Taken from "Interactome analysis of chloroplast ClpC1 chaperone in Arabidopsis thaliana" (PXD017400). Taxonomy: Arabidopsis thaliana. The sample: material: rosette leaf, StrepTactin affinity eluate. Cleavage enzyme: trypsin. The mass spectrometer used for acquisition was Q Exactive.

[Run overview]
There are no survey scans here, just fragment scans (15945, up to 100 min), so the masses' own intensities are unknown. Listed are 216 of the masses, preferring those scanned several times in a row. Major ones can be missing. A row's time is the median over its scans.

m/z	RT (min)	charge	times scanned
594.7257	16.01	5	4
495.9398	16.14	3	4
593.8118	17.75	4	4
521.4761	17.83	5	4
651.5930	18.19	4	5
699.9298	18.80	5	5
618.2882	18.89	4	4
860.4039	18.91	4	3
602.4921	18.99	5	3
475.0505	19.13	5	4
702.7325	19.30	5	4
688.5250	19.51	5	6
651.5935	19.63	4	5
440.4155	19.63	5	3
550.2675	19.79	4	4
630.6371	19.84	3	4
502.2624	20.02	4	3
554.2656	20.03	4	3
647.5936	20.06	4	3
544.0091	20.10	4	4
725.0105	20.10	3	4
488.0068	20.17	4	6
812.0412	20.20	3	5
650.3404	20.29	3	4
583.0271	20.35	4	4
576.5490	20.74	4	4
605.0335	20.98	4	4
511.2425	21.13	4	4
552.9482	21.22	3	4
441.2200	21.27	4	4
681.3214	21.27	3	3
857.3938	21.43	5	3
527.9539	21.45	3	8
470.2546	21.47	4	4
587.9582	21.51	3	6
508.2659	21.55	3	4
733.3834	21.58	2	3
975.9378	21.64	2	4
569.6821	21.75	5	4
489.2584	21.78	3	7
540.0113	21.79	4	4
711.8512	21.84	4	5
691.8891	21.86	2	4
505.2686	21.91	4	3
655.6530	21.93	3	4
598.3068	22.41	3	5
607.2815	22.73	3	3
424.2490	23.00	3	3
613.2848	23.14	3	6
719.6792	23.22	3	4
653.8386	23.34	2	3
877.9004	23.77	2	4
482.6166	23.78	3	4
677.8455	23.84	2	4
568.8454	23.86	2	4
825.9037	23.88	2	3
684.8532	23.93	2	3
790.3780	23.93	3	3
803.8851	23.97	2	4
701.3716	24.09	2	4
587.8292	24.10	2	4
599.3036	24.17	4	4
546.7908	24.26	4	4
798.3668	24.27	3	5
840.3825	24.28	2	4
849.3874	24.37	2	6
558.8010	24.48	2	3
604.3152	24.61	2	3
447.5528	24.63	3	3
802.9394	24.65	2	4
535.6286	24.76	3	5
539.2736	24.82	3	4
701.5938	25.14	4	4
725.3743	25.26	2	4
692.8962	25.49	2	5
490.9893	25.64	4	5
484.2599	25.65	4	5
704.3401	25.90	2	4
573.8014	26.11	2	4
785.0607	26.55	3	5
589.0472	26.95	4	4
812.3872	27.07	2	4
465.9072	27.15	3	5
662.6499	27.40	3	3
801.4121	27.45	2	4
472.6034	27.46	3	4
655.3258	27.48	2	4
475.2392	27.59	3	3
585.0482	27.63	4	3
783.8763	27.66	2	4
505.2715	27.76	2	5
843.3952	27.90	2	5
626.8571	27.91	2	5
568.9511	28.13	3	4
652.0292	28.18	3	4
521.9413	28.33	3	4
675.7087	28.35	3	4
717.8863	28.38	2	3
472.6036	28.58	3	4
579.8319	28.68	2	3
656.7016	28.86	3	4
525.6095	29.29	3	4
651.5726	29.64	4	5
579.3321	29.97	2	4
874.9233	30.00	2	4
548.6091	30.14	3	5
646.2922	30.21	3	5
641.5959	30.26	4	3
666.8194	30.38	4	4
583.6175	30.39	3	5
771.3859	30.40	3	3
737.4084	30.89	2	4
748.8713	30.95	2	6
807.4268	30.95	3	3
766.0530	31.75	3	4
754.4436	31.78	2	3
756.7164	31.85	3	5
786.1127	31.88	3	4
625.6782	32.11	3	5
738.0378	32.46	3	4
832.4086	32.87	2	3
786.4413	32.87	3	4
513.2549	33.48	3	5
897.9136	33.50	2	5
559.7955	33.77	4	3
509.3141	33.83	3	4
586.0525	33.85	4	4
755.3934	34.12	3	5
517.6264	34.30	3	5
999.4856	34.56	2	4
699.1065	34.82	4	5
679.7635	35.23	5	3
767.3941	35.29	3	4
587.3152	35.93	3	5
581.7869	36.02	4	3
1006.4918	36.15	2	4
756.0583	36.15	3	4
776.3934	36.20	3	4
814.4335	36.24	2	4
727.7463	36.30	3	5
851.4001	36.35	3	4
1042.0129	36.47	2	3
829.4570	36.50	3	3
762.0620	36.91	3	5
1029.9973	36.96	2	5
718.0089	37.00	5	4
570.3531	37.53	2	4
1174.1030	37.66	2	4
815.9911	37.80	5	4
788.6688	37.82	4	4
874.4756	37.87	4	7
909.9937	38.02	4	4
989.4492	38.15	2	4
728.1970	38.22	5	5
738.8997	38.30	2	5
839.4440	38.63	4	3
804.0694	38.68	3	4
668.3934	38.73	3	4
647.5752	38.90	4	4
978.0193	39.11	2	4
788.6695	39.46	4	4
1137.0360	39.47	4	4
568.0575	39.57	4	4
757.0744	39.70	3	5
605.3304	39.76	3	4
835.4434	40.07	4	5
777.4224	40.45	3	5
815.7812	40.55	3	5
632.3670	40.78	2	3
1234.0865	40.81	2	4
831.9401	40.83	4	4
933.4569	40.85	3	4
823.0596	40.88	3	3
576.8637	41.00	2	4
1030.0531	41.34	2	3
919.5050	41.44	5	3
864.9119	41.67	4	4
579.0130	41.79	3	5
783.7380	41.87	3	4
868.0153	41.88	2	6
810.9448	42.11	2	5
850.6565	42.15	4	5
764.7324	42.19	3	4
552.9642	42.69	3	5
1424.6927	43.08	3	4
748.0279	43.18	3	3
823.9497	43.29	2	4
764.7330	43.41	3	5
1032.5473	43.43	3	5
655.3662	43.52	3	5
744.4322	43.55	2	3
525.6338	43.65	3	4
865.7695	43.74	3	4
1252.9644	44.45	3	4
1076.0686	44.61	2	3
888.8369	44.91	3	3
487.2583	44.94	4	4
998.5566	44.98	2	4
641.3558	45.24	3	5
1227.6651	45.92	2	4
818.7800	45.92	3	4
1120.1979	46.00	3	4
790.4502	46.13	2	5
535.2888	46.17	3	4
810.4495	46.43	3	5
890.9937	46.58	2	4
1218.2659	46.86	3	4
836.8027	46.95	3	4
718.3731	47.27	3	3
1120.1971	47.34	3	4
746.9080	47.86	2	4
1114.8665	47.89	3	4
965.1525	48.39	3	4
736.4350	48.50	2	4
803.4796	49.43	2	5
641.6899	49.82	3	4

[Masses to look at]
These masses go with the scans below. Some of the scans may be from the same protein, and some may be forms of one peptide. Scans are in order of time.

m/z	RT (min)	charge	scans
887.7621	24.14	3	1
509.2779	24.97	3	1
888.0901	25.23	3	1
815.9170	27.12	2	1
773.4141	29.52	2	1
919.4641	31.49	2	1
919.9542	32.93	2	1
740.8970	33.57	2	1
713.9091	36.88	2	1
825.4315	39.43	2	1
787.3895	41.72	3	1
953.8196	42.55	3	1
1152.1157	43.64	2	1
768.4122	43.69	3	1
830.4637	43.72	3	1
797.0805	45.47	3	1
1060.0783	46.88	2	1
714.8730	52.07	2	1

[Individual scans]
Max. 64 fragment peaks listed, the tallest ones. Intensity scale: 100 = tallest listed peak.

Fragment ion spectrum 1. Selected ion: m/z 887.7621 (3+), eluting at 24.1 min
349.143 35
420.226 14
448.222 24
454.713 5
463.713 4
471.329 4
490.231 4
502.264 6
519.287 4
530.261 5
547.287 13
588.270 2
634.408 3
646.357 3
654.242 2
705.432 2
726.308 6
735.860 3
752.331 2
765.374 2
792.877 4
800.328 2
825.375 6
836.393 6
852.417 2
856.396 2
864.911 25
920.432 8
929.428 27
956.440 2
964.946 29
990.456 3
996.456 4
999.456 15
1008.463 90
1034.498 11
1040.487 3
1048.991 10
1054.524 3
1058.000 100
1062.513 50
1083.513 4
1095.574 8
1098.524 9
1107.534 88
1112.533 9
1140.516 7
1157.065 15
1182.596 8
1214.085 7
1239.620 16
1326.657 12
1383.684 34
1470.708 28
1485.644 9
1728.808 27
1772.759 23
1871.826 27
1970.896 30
Best match: AYNVVVSAEGSNSGSGSSSSEAYKVPK
Assignment confidence: 99%
Source protein: Protein PLASTID TRANSCRIPTIONALLY ACTIVE 16, chloroplastic (PTAC16, Q9STF2)
Marked peaks: y4 = 471.329, y6 = 705.432, y10 = 1095.574, y11 = 1182.596, y12 = 1239.620, y13 = 1326.657, y14 = 1383.684, y15 = 1470.708, y15++ = 735.860, y16++ = 792.877, y17++ = 836.393, y18 = 1728.808, y18++ = 864.911, y19++ = 929.428, y20++ = 964.946, y21++ = 1008.463, y22++ = 1058.000, y23++ = 1107.534, y24++ = 1157.065, y25++ = 1214.085, b4 = 448.222, b5 = 547.287, b6 = 646.357, y18-NH3++ = 856.396, y19-H2O++ = 920.432, y20-NH3++ = 956.440, y21-H2O++ = 999.456, y22-H2O++ = 1048.991, y23-H2O++ = 1098.524, b5-NH3 = 530.261, a4 = 420.226

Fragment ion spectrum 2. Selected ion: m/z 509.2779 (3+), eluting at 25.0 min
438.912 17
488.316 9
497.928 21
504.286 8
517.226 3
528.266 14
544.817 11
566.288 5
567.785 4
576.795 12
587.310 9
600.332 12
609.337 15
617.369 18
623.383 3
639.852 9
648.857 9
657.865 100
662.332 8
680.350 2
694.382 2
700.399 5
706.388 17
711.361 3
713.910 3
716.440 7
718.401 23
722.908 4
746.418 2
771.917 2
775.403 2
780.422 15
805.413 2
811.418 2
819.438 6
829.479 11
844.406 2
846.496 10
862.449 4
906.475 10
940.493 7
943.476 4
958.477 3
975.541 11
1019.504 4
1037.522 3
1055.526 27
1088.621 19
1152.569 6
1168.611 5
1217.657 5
Best match: NPPELEKTELDLK
Assignment confidence: 99%
Source protein: UDP-glycosyltransferase 88A1 (UGT88A1, Q9LK73)
Marked peaks: y4 = 488.316, y6 = 718.401, y7 = 846.496, y8 = 975.541, y9 = 1088.621, y9++ = 544.817, y10 = 1217.657, y10++ = 609.337, y11++ = 657.865, y11+++ = 438.912, y12++ = 706.388, y5-NH3 = 600.332, y6-H2O = 700.399, y7-NH3 = 829.479, y11-H2O++ = 648.857, b10-NH3++ = 567.785, int. PPELE = 566.288, int. PPELEK = 694.382

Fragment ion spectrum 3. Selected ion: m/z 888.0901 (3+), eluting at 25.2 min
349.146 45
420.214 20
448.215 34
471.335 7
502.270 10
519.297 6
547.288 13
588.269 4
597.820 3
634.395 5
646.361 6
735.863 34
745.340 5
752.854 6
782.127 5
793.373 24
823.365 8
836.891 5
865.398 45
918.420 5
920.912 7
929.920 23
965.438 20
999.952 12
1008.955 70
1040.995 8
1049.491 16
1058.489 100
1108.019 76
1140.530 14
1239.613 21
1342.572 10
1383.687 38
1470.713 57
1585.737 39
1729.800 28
Compared with scan 1, the neutral mass is about 0.98 Da heavier. The peaks in common include that scan's b4, b5, b6, y4, y12, y14, y15 and y15++. Moved by the same mass, divided by the ion's charge: that scan's y16++ to 793.373, y17++ to 836.891, y18 to 1729.800, y18++ to 865.398, y19++ to 929.920.
Best match: AYNVVVSAEGSN(deam)SGSGSSSSEAYKVPK
Assignment confidence: 99%
Source protein: Protein PLASTID TRANSCRIPTIONALLY ACTIVE 16, chloroplastic (PTAC16, Q9STF2)
Marked peaks: y4 = 471.335, y5 = 634.395, y12 = 1239.613, y14 = 1383.687, y15 = 1470.713, y15++ = 735.863, y16 = 1585.737, y16++ = 793.373, y17++ = 836.891, y18 = 1729.800, y18++ = 865.398, y19++ = 929.920, y20++ = 965.438, y21++ = 1008.955, y22++ = 1058.489, y23++ = 1108.019, b3 = 349.146, b4 = 448.215, b5 = 547.288, b6 = 646.361, y19-H2O++ = 920.912, y21-H2O++ = 999.952, y22-H2O++ = 1049.491, a5 = 519.297

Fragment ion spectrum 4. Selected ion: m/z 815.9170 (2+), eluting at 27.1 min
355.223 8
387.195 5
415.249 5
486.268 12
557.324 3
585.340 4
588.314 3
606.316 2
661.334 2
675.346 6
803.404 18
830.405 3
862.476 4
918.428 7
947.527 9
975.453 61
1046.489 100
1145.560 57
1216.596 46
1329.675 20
Best match: MAVLAVAGDQSAAEAAR
Assignment confidence: 99%
Source protein: hypothetical protein (AT9943_LOCUS11604, A0A7G2EN27)
Marked peaks: y6 = 588.314, y7 = 675.346, y8 = 803.404, y9 = 918.428, y10 = 975.453, y11 = 1046.489, y12 = 1145.560, y13 = 1216.596, y14 = 1329.675, b5 = 486.268, b6 = 585.340

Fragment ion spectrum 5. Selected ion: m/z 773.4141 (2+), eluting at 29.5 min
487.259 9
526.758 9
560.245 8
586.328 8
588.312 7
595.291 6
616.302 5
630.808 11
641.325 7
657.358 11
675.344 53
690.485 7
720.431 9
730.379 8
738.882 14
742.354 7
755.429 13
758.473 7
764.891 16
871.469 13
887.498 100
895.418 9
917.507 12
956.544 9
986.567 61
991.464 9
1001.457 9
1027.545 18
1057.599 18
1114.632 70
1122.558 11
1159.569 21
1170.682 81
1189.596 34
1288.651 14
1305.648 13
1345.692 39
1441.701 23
Best match: SLGC(pam)GAVLVSGNELR
Assignment confidence: 90%
Source protein: Diaminopimelate decarboxylase 2, chloroplastic (LYSA2, Q94A94) (or a close relative)
Marked peaks: y5 = 588.312, y6 = 675.344, y8 = 887.498, y9 = 986.567, y10 = 1057.599, y11 = 1114.632, y12 = 1288.651, y13 = 1345.692, b6 = 560.245, b9 = 871.469, prec-NH3++ = 764.891

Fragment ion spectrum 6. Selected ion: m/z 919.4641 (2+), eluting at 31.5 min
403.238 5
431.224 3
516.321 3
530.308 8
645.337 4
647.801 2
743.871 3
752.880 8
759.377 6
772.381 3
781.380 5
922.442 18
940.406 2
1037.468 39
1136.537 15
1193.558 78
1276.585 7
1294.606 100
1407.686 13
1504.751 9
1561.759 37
Best match: IYGPITGVDYNDNQLR
Assignment confidence: 99%
Source protein: Granule-bound starch synthase 1, chloroplastic/amyloplastic (GBSS1, Q9MAQ0)
Marked peaks: y4 = 530.308, y5 = 645.337, y6 = 759.377, y7 = 922.442, y8 = 1037.468, y9 = 1136.537, y10 = 1193.558, y11 = 1294.606, y11++ = 647.801, y12 = 1407.686, y13 = 1504.751, y13++ = 752.880, y14 = 1561.759, y14++ = 781.380, b4 = 431.224, y11-H2O = 1276.585, y13-H2O++ = 743.871, y14-H2O++ = 772.381, a4 = 403.238

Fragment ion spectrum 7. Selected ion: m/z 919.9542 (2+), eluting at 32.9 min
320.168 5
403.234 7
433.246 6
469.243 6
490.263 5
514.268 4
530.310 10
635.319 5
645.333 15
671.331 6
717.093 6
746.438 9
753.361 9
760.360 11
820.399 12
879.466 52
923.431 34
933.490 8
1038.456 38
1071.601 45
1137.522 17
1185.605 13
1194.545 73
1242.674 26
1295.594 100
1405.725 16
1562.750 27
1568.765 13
Relative to scan 6, this peptide measures about 0.98 Da heavier. The peaks in common include scan 6's y4 and y5. Shifted by that mass: scan 6's y6 to 760.360, y7 to 923.431, y8 to 1038.456, y9 to 1137.522, y11 to 1295.594.
Best match: IYGPITGVDYN(deam)DNQLR
Assignment confidence: 98%
Source protein: Granule-bound starch synthase 1, chloroplastic/amyloplastic (GBSS1, Q9MAQ0)
Marked peaks: y4 = 530.310, y5 = 645.333, y6 = 760.360, y7 = 923.431, y8 = 1038.456, y9 = 1137.522, y11 = 1295.594, y13++ = 753.361, y14 = 1562.750

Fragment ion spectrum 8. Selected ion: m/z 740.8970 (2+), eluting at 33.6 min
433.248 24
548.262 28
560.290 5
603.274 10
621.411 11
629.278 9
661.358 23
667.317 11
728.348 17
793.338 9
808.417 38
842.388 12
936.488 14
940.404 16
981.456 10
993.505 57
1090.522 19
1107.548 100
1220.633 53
Best match: LFINGQFIDAASGK
Assignment confidence: 99%
Source protein: Aldehyde dehydrogenase family 2 member C4 (ALDH2C4, Q56YU0)
Marked peaks: y5 = 433.248, y6 = 548.262, y7 = 661.358, y8 = 808.417, y9 = 936.488, y10 = 993.505, y11 = 1107.548, y12 = 1220.633, y11-NH3 = 1090.522

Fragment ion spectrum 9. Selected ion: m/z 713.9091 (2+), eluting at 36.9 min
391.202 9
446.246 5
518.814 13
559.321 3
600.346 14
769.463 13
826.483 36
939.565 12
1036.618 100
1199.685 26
Best match: NIYPIGPLIVN(deam)GR
Assignment confidence: 90%
Source protein: UDP-glycosyltransferase 88A1 (UGT88A1, Q9LK73)
Marked peaks: y5 = 559.321, y7 = 769.463, y8 = 826.483, y9 = 939.565, y10 = 1036.618, y10++ = 518.814, y11 = 1199.685, y11++ = 600.346, b3 = 391.202

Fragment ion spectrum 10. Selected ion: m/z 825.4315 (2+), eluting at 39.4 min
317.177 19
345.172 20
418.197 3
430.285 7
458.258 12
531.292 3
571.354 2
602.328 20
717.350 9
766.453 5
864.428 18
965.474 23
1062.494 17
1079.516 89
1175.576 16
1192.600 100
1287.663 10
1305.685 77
Best match: SSGIIINTFDALENR
Assignment confidence: 99%
Source protein: UDP-glycosyltransferase 88A1 (UGT88A1, Q9LK73)
Marked peaks: y3 = 418.197, y4 = 531.292, y5 = 602.328, y6 = 717.350, y7 = 864.428, y8 = 965.474, y9 = 1079.516, y10 = 1192.600, y11 = 1305.685, b4 = 345.172, b5 = 458.258, b6 = 571.354, y9-NH3 = 1062.494, y10-NH3 = 1175.576, y11-H2O = 1287.663

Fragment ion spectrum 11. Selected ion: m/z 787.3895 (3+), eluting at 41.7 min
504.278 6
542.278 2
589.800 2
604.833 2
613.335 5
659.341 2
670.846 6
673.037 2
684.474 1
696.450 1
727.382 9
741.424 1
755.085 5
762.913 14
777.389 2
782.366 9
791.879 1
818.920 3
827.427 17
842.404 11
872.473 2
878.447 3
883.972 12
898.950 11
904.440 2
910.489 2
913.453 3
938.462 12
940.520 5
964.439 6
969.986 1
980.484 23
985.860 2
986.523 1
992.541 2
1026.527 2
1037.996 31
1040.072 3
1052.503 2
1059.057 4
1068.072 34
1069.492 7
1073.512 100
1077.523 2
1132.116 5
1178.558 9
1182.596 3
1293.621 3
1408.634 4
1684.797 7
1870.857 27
Best match: TLADYLTERDIMGVYDLDTR
Assignment confidence: 99%
Source protein: Carbamoyl phosphate synthase small chain, chloroplastic (CARA, Q9LVW7)
Marked peaks: y4 = 504.278, y6 = 782.366, y8 = 938.462, y9 = 1069.492, y10 = 1182.596, y13++ = 791.879, y14++ = 842.404, y15++ = 898.950, y16++ = 980.484, y17++ = 1037.996, y18++ = 1073.512, b10 = 1178.558, b10++ = 589.800, b6-H2O = 659.341

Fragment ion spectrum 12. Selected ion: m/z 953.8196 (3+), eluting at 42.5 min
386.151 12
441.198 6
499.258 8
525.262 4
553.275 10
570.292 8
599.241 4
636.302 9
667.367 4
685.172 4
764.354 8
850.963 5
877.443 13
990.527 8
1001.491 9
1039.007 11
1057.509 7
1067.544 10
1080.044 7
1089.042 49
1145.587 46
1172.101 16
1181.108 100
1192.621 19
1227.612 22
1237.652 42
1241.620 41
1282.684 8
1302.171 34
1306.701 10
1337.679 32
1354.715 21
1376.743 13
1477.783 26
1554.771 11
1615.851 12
Best match: NAAELALTETGSSHTALTTLLQSW(diox)SPK
Assignment confidence: 85%
Source protein: UDP-glycosyltransferase 88A1 (UGT88A1, Q9LK73)
Marked peaks: y5 = 636.302, y6 = 764.354, y7 = 877.443, y8 = 990.527, y10 = 1192.621, y12 = 1376.743, y13 = 1477.783, y20++ = 1089.042, y21++ = 1145.587, y22++ = 1181.108, y23++ = 1237.652, y24++ = 1302.171, y25++ = 1337.679, b5 = 499.258, b6 = 570.292, y20-H2O++ = 1080.044, y22-H2O++ = 1172.101

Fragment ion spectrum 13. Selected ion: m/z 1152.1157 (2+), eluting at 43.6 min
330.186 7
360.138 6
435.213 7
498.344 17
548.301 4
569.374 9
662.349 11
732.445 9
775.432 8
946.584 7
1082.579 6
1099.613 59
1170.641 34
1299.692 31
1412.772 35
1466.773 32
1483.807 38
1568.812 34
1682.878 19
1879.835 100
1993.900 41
Best match: FSLLC(cam)QAALEAPQVLNLNSSK
Assignment confidence: 99%
Source protein: Granule-bound starch synthase 1, chloroplastic/amyloplastic (GBSS1, Q9MAQ0)
Marked peaks: y4 = 435.213, y5 = 548.301, y6 = 662.349, y7 = 775.432, y10 = 1099.613, y11 = 1170.641, y12 = 1299.692, y13 = 1412.772, y14 = 1483.807, y16 = 1682.878, y10-NH3 = 1082.579, y14-NH3 = 1466.773, b3-H2O = 330.186

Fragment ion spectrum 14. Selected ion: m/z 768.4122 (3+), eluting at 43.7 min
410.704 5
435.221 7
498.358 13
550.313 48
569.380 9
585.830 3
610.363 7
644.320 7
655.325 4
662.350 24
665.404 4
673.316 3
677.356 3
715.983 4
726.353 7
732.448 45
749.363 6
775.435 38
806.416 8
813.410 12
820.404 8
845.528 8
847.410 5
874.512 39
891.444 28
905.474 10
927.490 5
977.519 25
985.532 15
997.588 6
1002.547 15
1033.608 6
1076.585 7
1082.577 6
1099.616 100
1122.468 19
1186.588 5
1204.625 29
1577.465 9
The same neutral mass as scan 13, at another charge and at about the same time. The peaks in common include that scan's y4, y6, y7 and y10.
Best match: FSLLC(cam)QAALEAPQVLNLNSSK
Assignment confidence: 99%
Source protein: Granule-bound starch synthase 1, chloroplastic/amyloplastic (GBSS1, Q9MAQ0)
Marked peaks: y4 = 435.221, y6 = 662.350, y7 = 775.435, y8 = 874.512, y10 = 1099.616, y10++ = 550.313, y11++ = 585.830, b6 = 749.363, b7 = 820.404, b8 = 891.444, y9-NH3 = 985.532, b11-H2O = 1186.588, int. PQVLNL = 665.404

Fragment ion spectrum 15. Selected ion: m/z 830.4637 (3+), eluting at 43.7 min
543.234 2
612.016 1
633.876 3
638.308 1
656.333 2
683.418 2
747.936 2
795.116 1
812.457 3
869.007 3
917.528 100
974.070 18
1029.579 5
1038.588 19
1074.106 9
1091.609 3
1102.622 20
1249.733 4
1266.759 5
Best match: GDLGAELPIEEVPLLQEEIIRR
Assignment confidence: 90%
Source protein: Plastidial pyruvate kinase 3, chloroplastic (PKP3, Q93Z53)
Marked peaks: y10 = 1266.759, y10++ = 633.876, y11++ = 683.418, y12++ = 747.936, y13++ = 812.457, y14++ = 869.007, y15++ = 917.528, y16++ = 974.070, y17++ = 1038.588, y18++ = 1074.106, y19++ = 1102.622, b6 = 543.234, b7 = 656.333, y10-NH3 = 1249.733, y17-H2O++ = 1029.579, b7-H2O = 638.308

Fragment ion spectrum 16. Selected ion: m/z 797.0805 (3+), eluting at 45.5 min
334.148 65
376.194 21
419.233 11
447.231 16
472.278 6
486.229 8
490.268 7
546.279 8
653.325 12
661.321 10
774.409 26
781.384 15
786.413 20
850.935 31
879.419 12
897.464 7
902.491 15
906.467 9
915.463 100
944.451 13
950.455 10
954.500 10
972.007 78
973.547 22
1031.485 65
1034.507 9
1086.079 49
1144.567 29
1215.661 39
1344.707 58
Best match: FADLIEENIEELAKLDAVDGGK
Assignment confidence: 99%
Source protein: Aldehyde dehydrogenase family 2 member C4 (ALDH2C4, Q56YU0)
Marked peaks: y6 = 546.279, y7 = 661.321, y8 = 774.409, y9 = 902.491, y10 = 973.547, y12 = 1215.661, y13 = 1344.707, y15++ = 786.413, y16++ = 850.935, y17++ = 915.463, y18++ = 972.007, y20++ = 1086.079, b4 = 447.231, y17-H2O++ = 906.467, a4 = 419.233

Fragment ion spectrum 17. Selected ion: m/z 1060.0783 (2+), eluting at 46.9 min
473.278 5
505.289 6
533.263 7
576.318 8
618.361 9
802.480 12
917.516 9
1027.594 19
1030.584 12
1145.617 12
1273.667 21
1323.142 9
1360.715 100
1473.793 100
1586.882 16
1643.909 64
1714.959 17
Best match: YGLAAGILSQDIDLINTVSR
Assignment confidence: 99%
Source protein: Aldehyde dehydrogenase family 2 member C4 (ALDH2C4, Q56YU0)
Marked peaks: y5 = 576.318, y7 = 802.480, y8 = 917.516, y9 = 1030.584, y10 = 1145.617, y11 = 1273.667, y12 = 1360.715, y13 = 1473.793, y14 = 1586.882, y15 = 1643.909, y16 = 1714.959, b6 = 533.263

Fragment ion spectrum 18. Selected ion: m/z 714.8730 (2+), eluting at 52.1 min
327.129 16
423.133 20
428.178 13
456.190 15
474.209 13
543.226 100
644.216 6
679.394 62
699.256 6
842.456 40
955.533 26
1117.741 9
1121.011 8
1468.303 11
Best match: (pyro)-QQSFLYPLFFR
Assignment confidence: 90%
Source protein: Maturase K (matK, P56784)
Marked peaks: y5 = 679.394, y6 = 842.456, y7 = 955.533, b3 = 327.129, b4-H2O = 456.190

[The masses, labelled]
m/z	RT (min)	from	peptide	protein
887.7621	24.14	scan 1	AYNVVVSAEGSNSGSGSSSSEAYKVPK	PTAC16
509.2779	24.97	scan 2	NPPELEKTELDLK	UGT88A1
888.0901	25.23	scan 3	AYNVVVSAEGSN(deam)SGSGSSSSEAYKVPK	PTAC16
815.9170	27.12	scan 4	MAVLAVAGDQSAAEAAR	hypothetical protein (A0A7G2EN27)
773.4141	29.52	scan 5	SLGC(pam)GAVLVSGNELR	LYSA2 (or a close relative)
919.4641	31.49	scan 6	IYGPITGVDYNDNQLR	GBSS1
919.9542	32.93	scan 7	IYGPITGVDYN(deam)DNQLR	GBSS1
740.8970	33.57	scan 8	LFINGQFIDAASGK	ALDH2C4
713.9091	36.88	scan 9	NIYPIGPLIVN(deam)GR	UGT88A1
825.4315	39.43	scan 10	SSGIIINTFDALENR	UGT88A1
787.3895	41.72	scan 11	TLADYLTERDIMGVYDLDTR	CARA
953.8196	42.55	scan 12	NAAELALTETGSSHTALTTLLQSW(diox)SPK	UGT88A1
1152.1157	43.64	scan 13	FSLLC(cam)QAALEAPQVLNLNSSK	GBSS1
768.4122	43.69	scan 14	FSLLC(cam)QAALEAPQVLNLNSSK	GBSS1
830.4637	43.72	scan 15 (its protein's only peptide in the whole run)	GDLGAELPIEEVPLLQEEIIRR	PKP3 (rests on one peptide)
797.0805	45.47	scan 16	FADLIEENIEELAKLDAVDGGK	ALDH2C4
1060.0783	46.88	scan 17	YGLAAGILSQDIDLINTVSR	ALDH2C4
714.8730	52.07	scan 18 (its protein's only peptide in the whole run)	(pyro)-QQSFLYPLFFR	matK (rests on one peptide)

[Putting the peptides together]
- Scans 2, 9, 10 and 12: 4 peptides of UDP-glycosyltransferase 88A1 (UGT88A1, Q9LK73). These scans cover residues 209-223, 236-248, 308-320 and 436-462 of its 462 residues.
- Scans 6, 7, 13 and 14: 2 peptides of Granule-bound starch synthase 1, chloroplastic/amyloplastic (GBSS1, Q9MAQ0). These scans cover residues 183-219 of its 610 residues.
- Scans 8, 16 and 17: 3 peptides of Aldehyde dehydrogenase family 2 member C4 (ALDH2C4, Q56YU0). These scans cover residues 22-35, 90-111 and 425-444 of its 501 residues.